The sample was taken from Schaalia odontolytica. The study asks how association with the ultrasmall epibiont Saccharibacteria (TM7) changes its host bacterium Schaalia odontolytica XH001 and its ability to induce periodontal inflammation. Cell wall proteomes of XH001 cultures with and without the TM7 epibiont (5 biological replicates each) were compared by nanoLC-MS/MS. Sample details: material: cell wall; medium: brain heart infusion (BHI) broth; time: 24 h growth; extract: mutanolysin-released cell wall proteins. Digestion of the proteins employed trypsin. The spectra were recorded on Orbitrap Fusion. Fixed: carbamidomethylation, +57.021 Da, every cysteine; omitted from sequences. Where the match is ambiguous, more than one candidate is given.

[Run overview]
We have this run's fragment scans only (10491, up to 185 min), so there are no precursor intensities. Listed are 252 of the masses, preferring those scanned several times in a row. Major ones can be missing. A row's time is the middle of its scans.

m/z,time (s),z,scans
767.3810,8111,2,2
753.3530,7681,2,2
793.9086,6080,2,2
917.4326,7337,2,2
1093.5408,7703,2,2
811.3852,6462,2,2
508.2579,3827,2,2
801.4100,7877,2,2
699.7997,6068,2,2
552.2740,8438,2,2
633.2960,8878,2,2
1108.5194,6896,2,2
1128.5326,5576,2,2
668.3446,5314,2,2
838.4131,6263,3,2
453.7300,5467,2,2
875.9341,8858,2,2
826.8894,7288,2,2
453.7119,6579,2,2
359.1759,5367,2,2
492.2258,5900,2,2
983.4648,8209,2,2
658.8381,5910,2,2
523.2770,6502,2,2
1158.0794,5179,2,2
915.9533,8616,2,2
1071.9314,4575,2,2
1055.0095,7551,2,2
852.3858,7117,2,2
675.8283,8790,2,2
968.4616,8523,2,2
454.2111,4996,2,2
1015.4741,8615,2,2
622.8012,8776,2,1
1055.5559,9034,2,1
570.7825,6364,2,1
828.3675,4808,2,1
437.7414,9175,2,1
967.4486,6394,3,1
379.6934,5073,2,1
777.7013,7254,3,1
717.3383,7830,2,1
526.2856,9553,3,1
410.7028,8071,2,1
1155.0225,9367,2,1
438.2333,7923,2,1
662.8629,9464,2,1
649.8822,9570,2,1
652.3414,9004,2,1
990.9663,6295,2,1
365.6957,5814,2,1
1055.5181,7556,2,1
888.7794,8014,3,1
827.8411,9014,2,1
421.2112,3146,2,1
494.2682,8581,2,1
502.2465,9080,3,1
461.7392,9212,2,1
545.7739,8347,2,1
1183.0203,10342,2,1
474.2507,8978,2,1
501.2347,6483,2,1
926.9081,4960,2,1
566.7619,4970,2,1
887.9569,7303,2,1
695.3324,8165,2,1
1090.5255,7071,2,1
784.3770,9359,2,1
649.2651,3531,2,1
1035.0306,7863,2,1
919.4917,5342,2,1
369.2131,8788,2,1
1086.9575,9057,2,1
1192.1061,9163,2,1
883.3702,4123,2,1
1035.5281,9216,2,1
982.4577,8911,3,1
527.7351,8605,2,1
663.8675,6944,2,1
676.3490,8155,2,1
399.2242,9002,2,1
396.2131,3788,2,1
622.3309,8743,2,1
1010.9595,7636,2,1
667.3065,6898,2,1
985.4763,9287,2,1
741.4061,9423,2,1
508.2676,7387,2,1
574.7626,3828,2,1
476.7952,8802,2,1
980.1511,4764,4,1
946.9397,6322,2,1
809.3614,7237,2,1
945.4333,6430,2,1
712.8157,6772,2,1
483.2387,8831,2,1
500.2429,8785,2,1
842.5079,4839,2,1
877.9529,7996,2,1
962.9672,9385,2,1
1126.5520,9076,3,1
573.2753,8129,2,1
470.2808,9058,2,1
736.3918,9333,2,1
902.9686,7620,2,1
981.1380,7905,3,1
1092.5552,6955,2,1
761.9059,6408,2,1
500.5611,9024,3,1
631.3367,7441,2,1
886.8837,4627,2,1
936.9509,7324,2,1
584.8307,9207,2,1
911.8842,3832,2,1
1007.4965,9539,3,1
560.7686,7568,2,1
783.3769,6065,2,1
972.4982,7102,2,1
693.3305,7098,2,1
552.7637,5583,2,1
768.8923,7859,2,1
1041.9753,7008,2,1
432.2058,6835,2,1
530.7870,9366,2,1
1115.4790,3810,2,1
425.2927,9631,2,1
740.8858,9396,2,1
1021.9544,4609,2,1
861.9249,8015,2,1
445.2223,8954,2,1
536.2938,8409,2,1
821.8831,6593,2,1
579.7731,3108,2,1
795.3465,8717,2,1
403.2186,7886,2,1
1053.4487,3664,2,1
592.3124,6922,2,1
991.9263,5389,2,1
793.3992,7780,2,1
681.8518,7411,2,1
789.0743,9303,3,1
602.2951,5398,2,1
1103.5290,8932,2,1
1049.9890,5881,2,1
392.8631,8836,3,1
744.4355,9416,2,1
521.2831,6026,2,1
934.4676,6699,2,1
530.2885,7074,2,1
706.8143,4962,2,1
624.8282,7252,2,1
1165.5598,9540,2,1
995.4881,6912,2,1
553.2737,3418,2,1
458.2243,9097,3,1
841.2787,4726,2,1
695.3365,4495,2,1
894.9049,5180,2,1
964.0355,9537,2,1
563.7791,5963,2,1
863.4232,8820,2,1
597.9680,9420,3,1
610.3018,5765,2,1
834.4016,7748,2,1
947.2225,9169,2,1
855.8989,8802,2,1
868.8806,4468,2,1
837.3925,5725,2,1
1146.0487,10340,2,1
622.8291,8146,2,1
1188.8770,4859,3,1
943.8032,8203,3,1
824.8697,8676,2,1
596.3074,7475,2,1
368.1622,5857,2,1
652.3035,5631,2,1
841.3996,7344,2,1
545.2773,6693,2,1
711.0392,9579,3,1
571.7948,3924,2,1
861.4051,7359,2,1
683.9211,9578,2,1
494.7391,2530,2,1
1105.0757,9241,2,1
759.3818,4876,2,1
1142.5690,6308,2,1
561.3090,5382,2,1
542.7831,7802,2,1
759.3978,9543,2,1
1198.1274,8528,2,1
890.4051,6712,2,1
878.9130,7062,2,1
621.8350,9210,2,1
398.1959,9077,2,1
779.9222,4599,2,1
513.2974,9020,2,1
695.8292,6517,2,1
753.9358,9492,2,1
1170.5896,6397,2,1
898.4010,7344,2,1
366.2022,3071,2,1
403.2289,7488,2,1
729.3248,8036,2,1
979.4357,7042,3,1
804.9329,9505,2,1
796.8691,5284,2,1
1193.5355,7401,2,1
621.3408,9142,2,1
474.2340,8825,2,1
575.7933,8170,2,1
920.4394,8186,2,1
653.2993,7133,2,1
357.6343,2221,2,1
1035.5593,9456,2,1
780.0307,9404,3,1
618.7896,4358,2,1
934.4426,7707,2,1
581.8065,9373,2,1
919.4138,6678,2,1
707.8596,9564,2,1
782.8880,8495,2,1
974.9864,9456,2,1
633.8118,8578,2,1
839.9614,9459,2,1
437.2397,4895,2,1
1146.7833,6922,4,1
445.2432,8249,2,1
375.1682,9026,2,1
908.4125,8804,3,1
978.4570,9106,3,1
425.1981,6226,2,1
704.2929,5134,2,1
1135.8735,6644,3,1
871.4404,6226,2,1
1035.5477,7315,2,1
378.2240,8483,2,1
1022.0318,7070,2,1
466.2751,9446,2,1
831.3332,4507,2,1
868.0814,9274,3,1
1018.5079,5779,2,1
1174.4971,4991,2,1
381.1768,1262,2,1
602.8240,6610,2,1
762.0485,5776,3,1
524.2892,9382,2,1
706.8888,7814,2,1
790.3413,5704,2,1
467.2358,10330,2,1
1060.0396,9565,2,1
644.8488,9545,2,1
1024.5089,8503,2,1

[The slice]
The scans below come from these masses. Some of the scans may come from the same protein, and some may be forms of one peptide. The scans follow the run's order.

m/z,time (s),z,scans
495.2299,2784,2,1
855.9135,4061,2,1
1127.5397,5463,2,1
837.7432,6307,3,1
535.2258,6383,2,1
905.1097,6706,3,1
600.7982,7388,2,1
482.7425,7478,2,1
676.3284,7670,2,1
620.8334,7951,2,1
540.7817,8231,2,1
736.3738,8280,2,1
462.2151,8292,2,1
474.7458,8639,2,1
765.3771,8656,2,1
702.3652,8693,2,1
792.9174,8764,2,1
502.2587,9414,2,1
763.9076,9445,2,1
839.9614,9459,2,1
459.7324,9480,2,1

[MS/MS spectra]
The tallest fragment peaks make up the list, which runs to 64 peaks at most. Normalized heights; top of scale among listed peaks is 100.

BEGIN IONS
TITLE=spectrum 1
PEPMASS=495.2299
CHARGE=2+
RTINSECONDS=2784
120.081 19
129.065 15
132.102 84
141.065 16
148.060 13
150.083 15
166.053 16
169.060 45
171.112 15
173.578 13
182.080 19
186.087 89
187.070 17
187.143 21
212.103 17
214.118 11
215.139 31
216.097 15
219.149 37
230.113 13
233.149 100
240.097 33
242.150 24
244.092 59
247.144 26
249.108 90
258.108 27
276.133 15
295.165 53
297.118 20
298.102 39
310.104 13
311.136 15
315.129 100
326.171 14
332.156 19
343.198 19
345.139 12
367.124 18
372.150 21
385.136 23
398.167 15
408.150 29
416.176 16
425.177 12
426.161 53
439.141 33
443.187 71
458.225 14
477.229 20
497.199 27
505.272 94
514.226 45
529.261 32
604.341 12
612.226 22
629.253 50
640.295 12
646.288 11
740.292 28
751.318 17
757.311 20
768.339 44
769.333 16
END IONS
Peak identities: [(132.10, "y1"), (233.15, "y2"), (186.09, "b2"), (315.13, "b3"), (443.19, "b4"), (514.23, "b5"), (629.25, "b6"), (757.31, "b7"), (215.14, "y2-H2O"), (343.20, "y3-H2O"), (458.23, "y4-H2O"), (529.26, "y5-H2O"), (169.06, "b2-NH3"), (297.12, "b3-H2O"), (298.10, "b3-NH3"), (425.18, "b4-H2O"), (426.16, "b4-NH3"), (497.20, "b5-NH3"), (612.23, "b6-NH3"), (187.07, "int. AD"), (212.10, "int. QT-H2O"), (216.10, "int. NE-CO"), (230.11, "int. QT"), (240.10, "int. EQ-H2O"), (244.09, "int. NE"), (258.11, "int. EQ"), (345.14, "int. DQT"), (372.15, "int. NEQ"), (416.18, "int. ADQT")]
Call: ANEQADQTL
Probability correct: 0.99
Other contenders: none close

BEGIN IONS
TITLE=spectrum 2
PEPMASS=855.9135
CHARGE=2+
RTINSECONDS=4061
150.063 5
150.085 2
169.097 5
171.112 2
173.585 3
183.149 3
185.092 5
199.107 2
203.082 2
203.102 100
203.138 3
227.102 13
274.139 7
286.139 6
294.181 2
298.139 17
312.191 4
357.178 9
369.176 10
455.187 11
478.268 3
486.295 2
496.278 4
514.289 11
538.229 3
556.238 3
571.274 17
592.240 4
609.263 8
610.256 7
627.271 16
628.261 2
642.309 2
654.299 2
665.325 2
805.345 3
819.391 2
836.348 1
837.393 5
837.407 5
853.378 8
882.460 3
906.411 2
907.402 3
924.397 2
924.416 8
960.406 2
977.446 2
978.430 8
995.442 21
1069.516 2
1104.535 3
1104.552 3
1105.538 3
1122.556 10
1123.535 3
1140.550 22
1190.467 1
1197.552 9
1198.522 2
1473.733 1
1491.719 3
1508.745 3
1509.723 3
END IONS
Peak identities: [(274.14, "y3"), (571.27, "y6"), (642.31, "y7"), (1197.55, "y12"), (203.10, "b2"), (514.29, "b5"), (1069.52, "b10"), (1140.55, "b11"), (1508.75, "b15"), (185.09, "b2-H2O"), (286.14, "b3-H2O"), (496.28, "b5-H2O"), (1122.56, "b11-H2O"), (1123.54, "b11-NH3"), (1491.72, "b15-NH3"), (486.30, "a5"), (169.10, "int. AP"), (171.11, "int. TP-CO"), (199.11, "int. TP"), (227.10, "int. PE"), (294.18, "int. TPI-H2O"), (298.14, "int. APE"), (312.19, "int. TPI"), (369.18, "int. APEA"), (455.19, "int. PNNE"), (556.24, "int. PNNET"), (627.27, "int. PNNETA"), (665.33, "int. PIPNNE")]
Call: TTTPIPNNETAPEAAPS
Probability correct: 0.90
Other contenders: none close

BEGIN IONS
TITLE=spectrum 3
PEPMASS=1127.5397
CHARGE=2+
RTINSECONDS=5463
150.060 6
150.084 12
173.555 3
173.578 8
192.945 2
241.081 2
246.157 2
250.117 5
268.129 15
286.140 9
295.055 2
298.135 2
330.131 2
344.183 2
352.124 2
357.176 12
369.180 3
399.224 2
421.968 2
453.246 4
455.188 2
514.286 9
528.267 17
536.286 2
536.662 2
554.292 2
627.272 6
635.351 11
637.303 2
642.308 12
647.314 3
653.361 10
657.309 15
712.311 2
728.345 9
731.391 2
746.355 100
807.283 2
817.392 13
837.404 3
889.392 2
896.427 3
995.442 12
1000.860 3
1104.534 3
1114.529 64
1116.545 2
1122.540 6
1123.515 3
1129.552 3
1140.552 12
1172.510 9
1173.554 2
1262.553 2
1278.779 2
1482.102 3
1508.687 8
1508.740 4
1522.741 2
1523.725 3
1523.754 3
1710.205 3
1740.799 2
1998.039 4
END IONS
Relative to scan 2, this peptide measures about 543.25 Da heavier. Recurring here: scan 2's b5 and b11. Shifted by that mass: that scan's y3 to 817.39 (y8 here), y6 to 1114.53 (y11 here), y12 to 1740.80 (y17 here).
Peak identities: [(746.36, "y7"), (817.39, "y8"), (1114.53, "y11"), (1740.80, "y17"), (514.29, "b5"), (1140.55, "b11"), (330.13, "y3-H2O"), (728.35, "y7-H2O"), (286.14, "b3-H2O"), (1122.54, "b11-H2O"), (1123.52, "b11-NH3"), (344.18, "int. TIE"), (357.18, "int. APST"), (399.22, "int. PSTI"), (455.19, "int. PNNE"), (528.27, "int. PSTIE"), (536.29, "int. PIPNN"), (627.27, "int. PNNETA"), (657.31, "int. PSTIEE")]
Call: TTTPIPNNETAPEAAPSTIEEA
Probability correct: 0.60
Other contenders: something else, probability 0.40

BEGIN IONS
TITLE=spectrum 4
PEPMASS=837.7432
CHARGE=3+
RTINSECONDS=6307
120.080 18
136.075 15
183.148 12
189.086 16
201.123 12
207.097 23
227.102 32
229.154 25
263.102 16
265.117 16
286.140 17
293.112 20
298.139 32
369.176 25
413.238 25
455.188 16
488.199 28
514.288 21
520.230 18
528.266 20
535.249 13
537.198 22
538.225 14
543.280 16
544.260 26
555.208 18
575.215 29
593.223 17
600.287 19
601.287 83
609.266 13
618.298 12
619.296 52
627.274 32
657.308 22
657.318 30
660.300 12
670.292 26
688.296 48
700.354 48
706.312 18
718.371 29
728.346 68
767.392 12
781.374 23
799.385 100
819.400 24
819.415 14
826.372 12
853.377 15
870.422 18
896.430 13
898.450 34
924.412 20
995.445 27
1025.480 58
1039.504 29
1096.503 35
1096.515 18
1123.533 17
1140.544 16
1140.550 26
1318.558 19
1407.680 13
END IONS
Peak identities: [(718.37, "y7"), (819.42, "y8"), (514.29, "b5"), (1140.55, "b11"), (700.35, "y7-H2O"), (286.14, "b3-H2O"), (1123.53, "b11-NH3")]
Call: TTTPIPNNETAPEAAPSTIEEAAVS
Probability correct: 0.60
Other contenders: something else, probability 0.40

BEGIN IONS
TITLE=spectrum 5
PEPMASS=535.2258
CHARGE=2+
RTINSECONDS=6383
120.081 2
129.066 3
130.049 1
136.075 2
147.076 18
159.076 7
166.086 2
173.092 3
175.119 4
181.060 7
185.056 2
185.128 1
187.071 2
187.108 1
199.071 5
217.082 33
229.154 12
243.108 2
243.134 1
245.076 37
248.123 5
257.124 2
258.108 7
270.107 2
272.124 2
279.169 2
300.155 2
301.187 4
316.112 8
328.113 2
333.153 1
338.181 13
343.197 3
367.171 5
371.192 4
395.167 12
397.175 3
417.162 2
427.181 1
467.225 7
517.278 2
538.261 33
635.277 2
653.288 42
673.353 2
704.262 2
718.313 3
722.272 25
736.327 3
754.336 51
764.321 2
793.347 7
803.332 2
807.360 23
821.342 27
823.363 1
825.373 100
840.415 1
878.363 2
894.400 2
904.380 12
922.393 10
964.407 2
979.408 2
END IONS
Peak identities: [(175.12, "y1"), (338.18, "y2"), (467.23, "y3"), (538.26, "y4"), (653.29, "y5"), (754.34, "y6"), (825.37, "y7"), (245.08, "b2"), (316.11, "b3"), (417.16, "b4"), (635.28, "y5-H2O"), (736.33, "y6-H2O"), (807.36, "y7-H2O"), (217.08, "a2"), (159.08, "int. DA-CO"), (173.09, "int. AT"), (187.07, "int. DA"), (136.08, "imm(Y)")]
Call: DEATDAEYR
Probability correct: 0.99
Other contenders: none close

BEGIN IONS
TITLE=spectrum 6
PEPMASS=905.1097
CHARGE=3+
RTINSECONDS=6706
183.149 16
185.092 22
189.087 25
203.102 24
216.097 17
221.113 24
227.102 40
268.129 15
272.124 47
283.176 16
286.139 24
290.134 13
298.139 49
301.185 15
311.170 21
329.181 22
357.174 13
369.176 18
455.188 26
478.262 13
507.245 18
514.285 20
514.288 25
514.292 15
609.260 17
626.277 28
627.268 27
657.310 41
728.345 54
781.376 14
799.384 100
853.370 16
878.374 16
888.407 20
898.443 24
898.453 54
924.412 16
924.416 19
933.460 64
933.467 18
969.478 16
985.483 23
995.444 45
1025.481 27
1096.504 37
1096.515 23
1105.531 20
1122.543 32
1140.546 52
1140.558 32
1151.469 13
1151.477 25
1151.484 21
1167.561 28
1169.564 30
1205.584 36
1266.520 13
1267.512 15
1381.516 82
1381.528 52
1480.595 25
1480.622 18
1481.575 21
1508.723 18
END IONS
Relative to scan 2, this peptide measures about 1002.49 Da heavier. The peaks in common include that scan's b2, b5, b11 and b15.
Peak identities: [(221.11, "y2"), (1205.58, "y12"), (203.10, "b2"), (514.29, "b5"), (1140.56, "b11"), (1508.72, "b15"), (290.13, "y3-H2O"), (185.09, "b2-H2O"), (286.14, "b3-H2O"), (1122.54, "b11-H2O")]
Call: TTTPIPNNETAPEAAPSTIEEAAVSTT
Probability correct: 0.60
Other contenders: something else, probability 0.40

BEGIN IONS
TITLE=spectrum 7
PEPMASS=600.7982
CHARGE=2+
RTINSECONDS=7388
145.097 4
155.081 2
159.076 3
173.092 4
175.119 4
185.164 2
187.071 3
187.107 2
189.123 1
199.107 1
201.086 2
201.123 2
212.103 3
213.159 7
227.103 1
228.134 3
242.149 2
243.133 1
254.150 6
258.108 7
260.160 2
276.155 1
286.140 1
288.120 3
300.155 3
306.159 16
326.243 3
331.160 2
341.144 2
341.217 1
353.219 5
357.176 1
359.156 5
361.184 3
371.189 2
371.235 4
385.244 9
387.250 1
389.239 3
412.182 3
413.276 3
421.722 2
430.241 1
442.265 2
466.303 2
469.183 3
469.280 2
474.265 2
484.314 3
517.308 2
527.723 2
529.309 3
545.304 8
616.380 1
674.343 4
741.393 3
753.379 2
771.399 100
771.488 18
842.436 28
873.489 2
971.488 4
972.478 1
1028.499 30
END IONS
Peak identities: [(175.12, "y1"), (361.18, "y3"), (474.27, "y4"), (545.30, "y5"), (674.34, "y6"), (771.40, "y7"), (842.44, "y8"), (421.72, "y8 2+"), (1028.50, "y10"), (173.09, "b2"), (359.16, "b4"), (155.08, "b2-H2O"), (212.10, "b3-H2O"), (341.14, "b4-H2O"), (412.18, "b5-H2O"), (145.10, "a2"), (331.16, "a4"), (159.08, "int. TG"), (187.07, "int. GE"), (199.11, "int. PE-CO"), (201.09, "int. EA"), (227.10, "int. PE"), (258.11, "int. GEA"), (288.12, "int. TGE"), (300.16, "int. IAD"), (371.19, "int. AIAD")]
Call: ATGEAPEAIADR
Probability correct: 0.99
Other contenders: none close

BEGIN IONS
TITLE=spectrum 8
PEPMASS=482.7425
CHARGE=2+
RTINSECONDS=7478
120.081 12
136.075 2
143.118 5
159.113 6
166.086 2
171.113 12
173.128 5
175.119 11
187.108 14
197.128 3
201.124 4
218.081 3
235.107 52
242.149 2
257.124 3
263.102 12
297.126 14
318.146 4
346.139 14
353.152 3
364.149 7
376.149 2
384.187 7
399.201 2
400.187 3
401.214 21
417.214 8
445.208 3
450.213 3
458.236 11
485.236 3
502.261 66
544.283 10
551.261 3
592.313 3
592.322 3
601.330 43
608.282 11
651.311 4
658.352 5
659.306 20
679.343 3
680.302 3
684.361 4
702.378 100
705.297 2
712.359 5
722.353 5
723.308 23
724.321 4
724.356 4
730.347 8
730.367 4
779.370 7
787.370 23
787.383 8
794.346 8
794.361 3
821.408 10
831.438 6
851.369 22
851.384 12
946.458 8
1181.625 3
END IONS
Peak identities: [(592.31, "y6"), (679.34, "y7"), (794.36, "y8"), (851.38, "y9"), (171.11, "b2"), (705.30, "b8"), (143.12, "a2")]
Call: IGDSGAGM(+15.99)LK
Probability correct: 0.90
Other contenders: none close

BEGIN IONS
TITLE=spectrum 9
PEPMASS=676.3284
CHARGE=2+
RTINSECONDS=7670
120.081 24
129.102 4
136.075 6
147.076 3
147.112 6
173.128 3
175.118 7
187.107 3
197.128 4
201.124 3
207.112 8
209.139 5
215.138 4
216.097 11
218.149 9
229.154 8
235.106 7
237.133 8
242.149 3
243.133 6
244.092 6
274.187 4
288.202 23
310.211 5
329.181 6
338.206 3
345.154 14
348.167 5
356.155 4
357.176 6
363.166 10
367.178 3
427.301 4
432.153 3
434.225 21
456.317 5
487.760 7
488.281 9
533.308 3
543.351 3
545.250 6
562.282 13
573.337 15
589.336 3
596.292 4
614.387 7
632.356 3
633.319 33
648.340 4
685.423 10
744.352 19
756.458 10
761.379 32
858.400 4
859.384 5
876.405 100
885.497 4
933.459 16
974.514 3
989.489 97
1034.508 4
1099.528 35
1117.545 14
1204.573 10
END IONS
Peak identities: [(147.11, "y1"), (218.15, "y2"), (434.23, "y4"), (562.28, "y5"), (633.32, "y6"), (761.38, "y7"), (876.41, "y8"), (989.49, "y9"), (1117.55, "y10"), (1204.57, "y11"), (235.11, "b2"), (363.17, "b3"), (129.10, "y1-H2O"), (201.12, "y2-NH3"), (329.18, "y3-H2O"), (545.25, "y5-NH3"), (744.35, "y7-NH3"), (858.40, "y8-H2O"), (859.38, "y8-NH3"), (1099.53, "y10-H2O"), (345.15, "b3-H2O"), (207.11, "a2"), (216.10, "int. SQ"), (242.15, "int. QL"), (244.09, "int. DQ"), (357.18, "int. QLD"), (120.08, "imm(F)")]
Call: FSQLDQAQSEAK
Probability correct: 0.99
Other contenders: none close

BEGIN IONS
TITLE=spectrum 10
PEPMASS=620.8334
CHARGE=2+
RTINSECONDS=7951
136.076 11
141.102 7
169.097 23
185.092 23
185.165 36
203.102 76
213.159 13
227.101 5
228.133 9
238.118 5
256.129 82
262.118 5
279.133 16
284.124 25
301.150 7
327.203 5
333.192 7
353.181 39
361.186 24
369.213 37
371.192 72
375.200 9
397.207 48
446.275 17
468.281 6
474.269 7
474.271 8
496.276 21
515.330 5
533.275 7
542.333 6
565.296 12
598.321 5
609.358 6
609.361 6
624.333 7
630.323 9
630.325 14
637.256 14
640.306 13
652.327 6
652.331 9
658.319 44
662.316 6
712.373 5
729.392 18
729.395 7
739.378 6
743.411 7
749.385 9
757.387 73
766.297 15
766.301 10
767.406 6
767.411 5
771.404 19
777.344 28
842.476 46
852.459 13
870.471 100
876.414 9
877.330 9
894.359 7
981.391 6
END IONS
Peak identities: [(203.10, "y2"), (371.19, "y4"), (213.16, "b2"), (327.20, "b4"), (474.27, "b5"), (757.39, "b8"), (870.47, "b9"), (185.09, "y2-H2O"), (256.13, "y3-H2O"), (353.18, "y4-H2O"), (652.33, "y7-H2O"), (749.39, "y8-H2O"), (739.38, "b8-H2O"), (852.46, "b9-H2O"), (185.17, "a2"), (446.28, "a5"), (729.39, "a8"), (842.48, "a9"), (141.10, "int. PA-CO"), (169.10, "int. PA"), (227.10, "int. PE"), (228.13, "int. IGG"), (262.12, "int. GGF"), (284.12, "int. PEG"), (369.21, "int. IPAS"), (375.20, "int. IGGF"), (397.21, "int. PEGI"), (565.30, "int. PEGIPA")]
Call: VIGGFPEGIPASP
Probability correct: 0.99
Other contenders: none close

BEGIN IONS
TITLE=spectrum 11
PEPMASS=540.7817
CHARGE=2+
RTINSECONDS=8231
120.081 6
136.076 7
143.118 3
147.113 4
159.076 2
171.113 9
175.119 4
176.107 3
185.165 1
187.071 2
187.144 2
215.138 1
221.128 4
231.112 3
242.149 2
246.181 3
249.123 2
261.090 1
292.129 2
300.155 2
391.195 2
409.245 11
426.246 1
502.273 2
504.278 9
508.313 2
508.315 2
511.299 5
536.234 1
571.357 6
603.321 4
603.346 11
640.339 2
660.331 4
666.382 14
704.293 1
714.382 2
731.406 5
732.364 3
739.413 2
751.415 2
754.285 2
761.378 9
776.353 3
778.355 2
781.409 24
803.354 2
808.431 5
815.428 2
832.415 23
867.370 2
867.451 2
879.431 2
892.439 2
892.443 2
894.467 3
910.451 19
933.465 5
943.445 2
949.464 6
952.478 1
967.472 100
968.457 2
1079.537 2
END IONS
Peak identities: [(147.11, "y1"), (246.18, "y2"), (409.25, "y3"), (508.31, "y4"), (666.38, "y6"), (781.41, "y7"), (910.45, "y8"), (967.47, "y9"), (171.11, "b2"), (300.16, "b3"), (892.44, "y8-H2O"), (949.46, "y9-H2O"), (143.12, "a2"), (159.08, "int. GT"), (187.07, "int. GE"), (136.08, "imm(Y)")]
Call: IGEDGTVYVK
Probability correct: 0.99
Other contenders: none close

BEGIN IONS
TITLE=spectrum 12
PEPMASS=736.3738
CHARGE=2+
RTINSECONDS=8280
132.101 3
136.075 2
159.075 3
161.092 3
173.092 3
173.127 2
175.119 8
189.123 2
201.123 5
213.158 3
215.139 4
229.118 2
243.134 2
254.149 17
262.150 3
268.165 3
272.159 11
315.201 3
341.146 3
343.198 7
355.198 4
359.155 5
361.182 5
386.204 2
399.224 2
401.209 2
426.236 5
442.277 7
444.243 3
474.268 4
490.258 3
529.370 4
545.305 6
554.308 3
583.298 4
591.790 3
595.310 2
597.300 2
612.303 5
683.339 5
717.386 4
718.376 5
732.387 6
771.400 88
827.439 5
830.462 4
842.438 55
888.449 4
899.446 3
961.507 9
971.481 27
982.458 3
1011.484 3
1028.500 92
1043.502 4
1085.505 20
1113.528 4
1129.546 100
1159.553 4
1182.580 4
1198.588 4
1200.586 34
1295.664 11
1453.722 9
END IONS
Compared with scan 7, the neutral mass is about 271.15 Da heavier. The peaks in common include that scan's y1, y3, y4, y5, y7, y8 and y10. Moved by the same mass: scan 7's b2 to 444.24 (b5 here).
Peak identities: [(175.12, "y1"), (361.18, "y3"), (474.27, "y4"), (545.31, "y5"), (771.40, "y7"), (386.20, "y7 2+"), (842.44, "y8"), (971.48, "y9"), (1028.50, "y10"), (1129.55, "y11"), (1200.59, "y12"), (159.08, "b2"), (272.16, "b3"), (343.20, "b4"), (444.24, "b5"), (1011.48, "y10-NH3"), (591.79, "y12-H2O 2+"), (1295.66, "y13-H2O"), (254.15, "b3-H2O"), (426.24, "b5-H2O"), (612.30, "b7-H2O"), (683.34, "b8-H2O"), (315.20, "a4"), (173.09, "int. AT"), (173.13, "int. SL-CO"), (201.12, "int. SL"), (359.16, "int. ATGE")]
Call: ASLATGEAPEAIADR
Probability correct: 0.99
Other contenders: none close

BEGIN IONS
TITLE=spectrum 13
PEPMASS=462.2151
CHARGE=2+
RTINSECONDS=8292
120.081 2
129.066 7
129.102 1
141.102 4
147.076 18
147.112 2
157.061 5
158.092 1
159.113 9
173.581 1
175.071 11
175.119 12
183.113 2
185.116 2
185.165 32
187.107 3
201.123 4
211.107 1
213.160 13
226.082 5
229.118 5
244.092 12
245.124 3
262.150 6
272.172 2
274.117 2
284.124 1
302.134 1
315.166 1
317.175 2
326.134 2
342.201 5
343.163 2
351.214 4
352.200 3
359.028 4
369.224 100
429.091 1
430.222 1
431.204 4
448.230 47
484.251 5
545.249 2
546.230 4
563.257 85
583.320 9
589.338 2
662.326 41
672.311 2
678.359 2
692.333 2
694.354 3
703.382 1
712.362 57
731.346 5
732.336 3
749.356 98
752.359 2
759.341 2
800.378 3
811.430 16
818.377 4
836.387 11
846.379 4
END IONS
Peak identities: [(175.12, "y1"), (262.15, "y2"), (448.23, "y3"), (563.26, "y4"), (662.33, "y5"), (749.36, "y6"), (836.39, "y7"), (175.07, "b2"), (158.09, "y1-NH3"), (245.12, "y2-NH3"), (430.22, "y3-H2O"), (431.20, "y3-NH3"), (545.25, "y4-H2O"), (546.23, "y4-NH3"), (731.35, "y6-H2O"), (732.34, "y6-NH3"), (818.38, "y7-H2O"), (157.06, "b2-H2O"), (244.09, "b3-H2O"), (343.16, "b4-H2O"), (147.08, "a2"), (159.11, "int. SV-CO"), (187.11, "int. SV"), (274.12, "int. WS"), (284.12, "int. SVD-H2O"), (302.13, "int. SVD")]
Call: SSSVDWSR
Probability correct: 0.99
Other contenders: none close

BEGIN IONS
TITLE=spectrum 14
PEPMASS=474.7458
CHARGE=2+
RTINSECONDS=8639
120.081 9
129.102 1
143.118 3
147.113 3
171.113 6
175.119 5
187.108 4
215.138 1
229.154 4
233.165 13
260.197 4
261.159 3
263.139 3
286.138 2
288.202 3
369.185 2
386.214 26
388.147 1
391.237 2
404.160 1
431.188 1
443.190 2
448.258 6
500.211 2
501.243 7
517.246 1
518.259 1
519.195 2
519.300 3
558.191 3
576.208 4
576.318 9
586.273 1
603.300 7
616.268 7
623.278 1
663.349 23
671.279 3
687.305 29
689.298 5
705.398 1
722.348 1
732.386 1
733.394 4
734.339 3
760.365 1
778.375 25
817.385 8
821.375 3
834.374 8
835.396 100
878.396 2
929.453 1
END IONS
Relative to scan 8, this peptide measures about 15.99 Da lighter. Recurring here: scan 8's b2. Shifted by that mass: that scan's b8 to 689.30, y6 to 576.32, y7 to 663.35, y8 to 778.38, y9 to 835.40.
Peak identities: [(147.11, "y1"), (260.20, "y2"), (391.24, "y3"), (448.26, "y4"), (519.30, "y5"), (576.32, "y6"), (663.35, "y7"), (778.38, "y8"), (835.40, "y9"), (171.11, "b2"), (286.14, "b3"), (689.30, "b8"), (129.10, "y1-H2O"), (760.37, "y8-H2O"), (817.39, "y9-H2O"), (671.28, "b8-H2O"), (143.12, "a2")]
Call: IGDSGAGMLK
Probability correct: 0.99
Other contenders: none close

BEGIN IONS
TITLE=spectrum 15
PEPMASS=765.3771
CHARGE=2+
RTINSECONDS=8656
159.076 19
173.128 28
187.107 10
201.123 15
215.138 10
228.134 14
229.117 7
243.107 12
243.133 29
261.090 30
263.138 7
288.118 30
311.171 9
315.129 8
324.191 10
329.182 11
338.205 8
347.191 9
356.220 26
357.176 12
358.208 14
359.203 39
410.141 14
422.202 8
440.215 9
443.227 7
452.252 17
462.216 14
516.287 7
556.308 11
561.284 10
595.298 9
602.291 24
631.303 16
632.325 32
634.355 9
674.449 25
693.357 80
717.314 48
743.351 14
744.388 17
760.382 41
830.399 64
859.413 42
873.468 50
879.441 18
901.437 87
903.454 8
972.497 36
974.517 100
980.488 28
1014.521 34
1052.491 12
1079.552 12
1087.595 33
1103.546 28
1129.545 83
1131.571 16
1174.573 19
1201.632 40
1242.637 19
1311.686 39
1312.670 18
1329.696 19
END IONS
Peak identities: [(359.20, "y3"), (602.29, "y5"), (717.31, "y6"), (830.40, "y7"), (901.44, "y8"), (1014.52, "y9"), (1129.55, "y10"), (1242.64, "y11"), (159.08, "b2"), (288.12, "b3"), (357.18, "int. IDQ")]
Call: SAEIDLAIDQDPSR
Probability correct: 0.99
Other contenders: none close

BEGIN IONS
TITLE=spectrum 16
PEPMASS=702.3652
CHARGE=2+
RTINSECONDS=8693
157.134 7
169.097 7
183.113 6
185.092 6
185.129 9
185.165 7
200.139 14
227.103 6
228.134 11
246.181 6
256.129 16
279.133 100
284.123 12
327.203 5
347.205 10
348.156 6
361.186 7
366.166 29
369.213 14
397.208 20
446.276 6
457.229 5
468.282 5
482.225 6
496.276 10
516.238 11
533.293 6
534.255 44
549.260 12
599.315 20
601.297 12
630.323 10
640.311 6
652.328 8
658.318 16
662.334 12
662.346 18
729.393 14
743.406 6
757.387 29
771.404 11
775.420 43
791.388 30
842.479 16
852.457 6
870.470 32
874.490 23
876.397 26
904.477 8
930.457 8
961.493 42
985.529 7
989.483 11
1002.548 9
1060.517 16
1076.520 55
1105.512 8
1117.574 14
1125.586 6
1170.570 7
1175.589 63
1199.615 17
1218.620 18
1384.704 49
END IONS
Compared with scan 10, this peptide measures about 163.06 Da heavier. The peaks in common include scan 10's b4, b8 and b9. Shifted by that mass: that scan's y2 to 366.17 (y3 here), y4 to 534.26 (y5 here).
Peak identities: [(279.13, "y2"), (366.17, "y3"), (534.26, "y5"), (930.46, "y9"), (327.20, "b4"), (757.39, "b8"), (870.47, "b9"), (1125.59, "b12"), (348.16, "y3-H2O"), (852.46, "b9-H2O"), (185.17, "a2"), (729.39, "a8"), (842.48, "a9"), (228.13, "int. IGG"), (256.13, "int. PAS"), (284.12, "int. PEG"), (369.21, "int. IPAS"), (397.21, "int. PEGI")]
Call: VIGGFPEGIPASPY
Probability correct: 0.90
Other contenders: none close

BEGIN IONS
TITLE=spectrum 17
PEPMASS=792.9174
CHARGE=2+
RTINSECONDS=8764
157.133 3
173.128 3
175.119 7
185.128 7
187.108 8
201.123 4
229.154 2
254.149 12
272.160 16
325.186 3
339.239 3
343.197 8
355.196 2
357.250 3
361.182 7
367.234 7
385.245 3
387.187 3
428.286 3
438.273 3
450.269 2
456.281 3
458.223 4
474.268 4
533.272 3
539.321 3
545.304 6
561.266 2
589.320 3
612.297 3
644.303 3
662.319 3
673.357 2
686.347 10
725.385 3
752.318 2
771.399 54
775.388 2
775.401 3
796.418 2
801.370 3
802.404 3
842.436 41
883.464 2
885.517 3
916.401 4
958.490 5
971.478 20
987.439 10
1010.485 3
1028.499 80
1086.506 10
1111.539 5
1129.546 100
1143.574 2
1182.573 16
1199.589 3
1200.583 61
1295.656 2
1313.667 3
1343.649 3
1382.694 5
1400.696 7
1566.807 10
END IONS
Compared with scan 12, this peptide measures about 113.09 Da heavier. Recurring here: scan 12's y4, y5, y7, y8, y9, y10, y11 and y12. Moved by the same mass: that scan's b2 to 272.16 (b3 here), b3 to 385.25 (b4 here), b4 to 456.28 (b5 here).
Peak identities: [(175.12, "y1"), (361.18, "y3"), (474.27, "y4"), (545.30, "y5"), (771.40, "y7"), (842.44, "y8"), (971.48, "y9"), (1028.50, "y10"), (1129.55, "y11"), (1200.58, "y12"), (1313.67, "y13"), (1400.70, "y14"), (185.13, "b2"), (272.16, "b3"), (385.25, "b4"), (456.28, "b5"), (1010.49, "y10-H2O"), (1111.54, "y11-H2O"), (1182.57, "y12-H2O"), (1295.66, "y13-H2O"), (1382.69, "y14-H2O"), (254.15, "b3-H2O"), (367.23, "b4-H2O"), (438.27, "b5-H2O"), (539.32, "b6-H2O"), (725.39, "b8-H2O"), (796.42, "b9-H2O"), (157.13, "a2"), (357.25, "a4"), (428.29, "a5"), (173.13, "int. SL-CO"), (201.12, "int. SL"), (343.20, "int. ASLA")]
Call: LASLATGEAPEAIADR
Probability correct: 0.99
Other contenders: none close

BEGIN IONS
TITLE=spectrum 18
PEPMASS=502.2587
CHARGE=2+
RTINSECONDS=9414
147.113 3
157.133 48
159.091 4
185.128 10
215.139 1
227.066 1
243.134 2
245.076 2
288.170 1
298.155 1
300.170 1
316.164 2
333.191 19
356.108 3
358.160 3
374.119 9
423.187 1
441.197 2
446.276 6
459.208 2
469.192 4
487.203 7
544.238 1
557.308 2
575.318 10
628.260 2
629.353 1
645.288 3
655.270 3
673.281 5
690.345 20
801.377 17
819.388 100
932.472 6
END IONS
Peak identities: [(147.11, "y1"), (333.19, "y2"), (446.28, "y3"), (575.32, "y4"), (690.35, "y5"), (819.39, "y6"), (932.47, "y7"), (185.13, "b2"), (316.16, "y2-NH3"), (557.31, "y4-H2O"), (801.38, "y6-H2O"), (157.13, "a2"), (215.14, "int. IE-CO"), (227.07, "int. ED-H2O"), (243.13, "int. IE"), (245.08, "int. ED"), (300.17, "int. LW"), (356.11, "int. EDE-H2O"), (358.16, "int. IED"), (374.12, "int. EDE"), (487.20, "int. IEDE"), (544.24, "int. DELW"), (159.09, "imm(W)")]
Call: AIEDELWK
Probability correct: 0.99
Other contenders: none close

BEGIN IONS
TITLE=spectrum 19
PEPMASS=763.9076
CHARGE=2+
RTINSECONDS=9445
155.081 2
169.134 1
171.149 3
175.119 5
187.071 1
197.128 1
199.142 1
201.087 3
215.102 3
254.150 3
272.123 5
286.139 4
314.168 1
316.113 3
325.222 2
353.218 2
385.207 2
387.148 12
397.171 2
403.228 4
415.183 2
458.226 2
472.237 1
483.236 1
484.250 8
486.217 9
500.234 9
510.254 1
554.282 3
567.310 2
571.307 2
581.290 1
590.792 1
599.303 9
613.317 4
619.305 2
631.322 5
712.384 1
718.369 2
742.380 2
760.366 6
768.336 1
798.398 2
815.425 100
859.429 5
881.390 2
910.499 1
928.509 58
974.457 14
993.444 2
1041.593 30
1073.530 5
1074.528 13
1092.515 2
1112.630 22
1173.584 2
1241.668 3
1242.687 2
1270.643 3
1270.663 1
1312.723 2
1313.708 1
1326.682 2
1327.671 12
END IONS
Peak identities: [(175.12, "y1"), (403.23, "y3"), (619.31, "y5"), (718.37, "y6"), (815.43, "y7"), (928.51, "y8"), (1041.59, "y9"), (1112.63, "y10"), (1241.67, "y11"), (215.10, "b2"), (286.14, "b3"), (415.18, "b4"), (486.22, "b5"), (599.30, "b6"), (712.38, "b7"), (798.40, "y7-NH3"), (910.50, "y8-H2O"), (397.17, "b4-H2O"), (581.29, "b6-H2O"), (458.23, "a5"), (571.31, "a6"), (169.13, "int. PV-CO"), (187.07, "int. DA"), (197.13, "int. PV"), (201.09, "int. AE"), (272.12, "int. AEA"), (314.17, "int. EAI"), (316.11, "int. DAE"), (385.21, "int. AEAI"), (387.15, "int. DAEA")]
Call: VDAEAILPVTDIDR
Probability correct: 0.99
Other contenders: none close

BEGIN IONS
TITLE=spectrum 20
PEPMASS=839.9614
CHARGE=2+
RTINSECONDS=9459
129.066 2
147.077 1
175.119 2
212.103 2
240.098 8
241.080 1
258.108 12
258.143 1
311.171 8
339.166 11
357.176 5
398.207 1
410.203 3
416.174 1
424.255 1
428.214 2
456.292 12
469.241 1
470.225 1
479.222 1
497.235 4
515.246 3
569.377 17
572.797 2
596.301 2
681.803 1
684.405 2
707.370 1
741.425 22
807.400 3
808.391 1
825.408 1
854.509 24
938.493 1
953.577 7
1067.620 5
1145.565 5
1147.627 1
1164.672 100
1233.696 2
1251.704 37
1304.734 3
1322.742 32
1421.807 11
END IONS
Peak identities: [(175.12, "y1"), (456.29, "y4"), (569.38, "y5"), (684.41, "y6"), (741.43, "y7"), (854.51, "y8"), (953.58, "y9"), (1067.62, "y10"), (1164.67, "y11"), (1251.70, "y12"), (1322.74, "y13"), (1421.81, "y14"), (258.11, "b2"), (357.18, "b3"), (428.21, "b4"), (515.25, "b5"), (825.41, "b8"), (938.49, "b9"), (1233.70, "y12-H2O"), (1304.73, "y13-H2O"), (240.10, "b2-H2O"), (241.08, "b2-NH3"), (339.17, "b3-H2O"), (410.20, "b4-H2O"), (497.24, "b5-H2O"), (807.40, "b8-H2O"), (212.10, "int. PN"), (258.14, "int. VAS"), (311.17, "int. PNV"), (424.26, "int. PNVI"), (596.30, "int. PNVIGD")]
Call: EQVASPNVIGDIPALR
Probability correct: 0.99
Other contenders: none close

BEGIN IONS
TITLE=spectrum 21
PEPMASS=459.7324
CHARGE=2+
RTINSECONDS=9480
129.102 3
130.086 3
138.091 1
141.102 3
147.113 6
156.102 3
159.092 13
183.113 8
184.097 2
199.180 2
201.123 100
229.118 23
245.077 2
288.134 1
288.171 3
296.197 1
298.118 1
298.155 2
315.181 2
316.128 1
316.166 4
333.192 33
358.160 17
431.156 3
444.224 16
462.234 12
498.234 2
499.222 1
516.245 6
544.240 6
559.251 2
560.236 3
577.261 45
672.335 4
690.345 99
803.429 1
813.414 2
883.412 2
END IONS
Peak identities: [(147.11, "y1"), (333.19, "y2"), (462.23, "y3"), (577.26, "y4"), (690.35, "y5"), (803.43, "y6"), (229.12, "b2"), (129.10, "y1-H2O"), (130.09, "y1-NH3"), (315.18, "y2-H2O"), (316.17, "y2-NH3"), (444.22, "y3-H2O"), (559.25, "y4-H2O"), (560.24, "y4-NH3"), (672.34, "y5-H2O"), (201.12, "a2"), (245.08, "int. DE"), (288.13, "int. EW-CO"), (298.12, "int. EW-H2O"), (316.13, "int. EW"), (358.16, "int. LDE"), (431.16, "int. DEW"), (544.24, "int. LDEW"), (159.09, "imm(W)")]
Call: DLLDEWK
Probability correct: 0.99
Other contenders: none close

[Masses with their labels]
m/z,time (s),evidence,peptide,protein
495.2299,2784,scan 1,ANEQADQTL,Tryptophan--tRNA ligase (A0A0V8RT72)
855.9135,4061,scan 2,TTTPIPNNETAPEAAPS,ATPase (A0A0V8RQR2)
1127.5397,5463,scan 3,TTTPIPNNETAPEAAPSTIEEA (uncertain),"ATPase (A0A0V8RQR2), if the peptide is right"
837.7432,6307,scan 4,TTTPIPNNETAPEAAPSTIEEAAVS (uncertain),"ATPase (A0A0V8RQR2), if the peptide is right"
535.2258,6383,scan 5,DEATDAEYR,ATPase (A0A0V8RQR2)
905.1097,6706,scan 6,TTTPIPNNETAPEAAPSTIEEAAVSTT (uncertain),"ATPase (A0A0V8RQR2), if the peptide is right"
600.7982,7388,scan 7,ATGEAPEAIADR,Tryptophan--tRNA ligase (A0A0V8RT72)
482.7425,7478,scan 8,IGDSGAGM(+15.99)LK,Tryptophan--tRNA ligase (A0A0V8RT72)
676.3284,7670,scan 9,FSQLDQAQSEAK,ATPase (A0A0V8RQR2)
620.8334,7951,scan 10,VIGGFPEGIPASP,ATPase (A0A0V8RQR2)
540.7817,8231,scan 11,IGEDGTVYVK,ATPase (A0A0V8RQR2)
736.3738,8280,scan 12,ASLATGEAPEAIADR,Tryptophan--tRNA ligase (A0A0V8RT72)
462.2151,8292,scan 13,SSSVDWSR,ATPase (A0A0V8RQR2)
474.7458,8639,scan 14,IGDSGAGMLK,Tryptophan--tRNA ligase (A0A0V8RT72)
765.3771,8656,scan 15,SAEIDLAIDQDPSR,Tryptophan--tRNA ligase (A0A0V8RT72)
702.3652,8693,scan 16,VIGGFPEGIPASPY,ATPase (A0A0V8RQR2)
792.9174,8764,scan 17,LASLATGEAPEAIADR,Tryptophan--tRNA ligase (A0A0V8RT72)
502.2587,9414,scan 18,AIEDELWK,ATPase (A0A0V8RQR2)
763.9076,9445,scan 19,VDAEAILPVTDIDR,ATPase (A0A0V8RQR2)
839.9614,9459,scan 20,EQVASPNVIGDIPALR,ATPase (A0A0V8RQR2)
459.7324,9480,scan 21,DLLDEWK,ATPase (A0A0V8RQR2)

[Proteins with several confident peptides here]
- Scans 1, 7, 8, 12, 14, 15 and 17: 6 peptides of Tryptophan--tRNA ligase (APY09_06715, A0A0V8RT72). These scans cover residues 24-37, 283-308 and 347-355 of its 366 residues.
- Scans 2, 5, 9, 10, 11, 13, 16, 18, 19, 20 and 21: 11 peptides of ATPase (APY09_08215, A0A0V8RQR2). These scans cover residues 2-18, 42-51, 58-71, 109-124, 185-191, 203-210, 227-238, 252-259, 304-312 and 323-336 of its 444 residues. Scans 3, 4 and 6 may belong here too.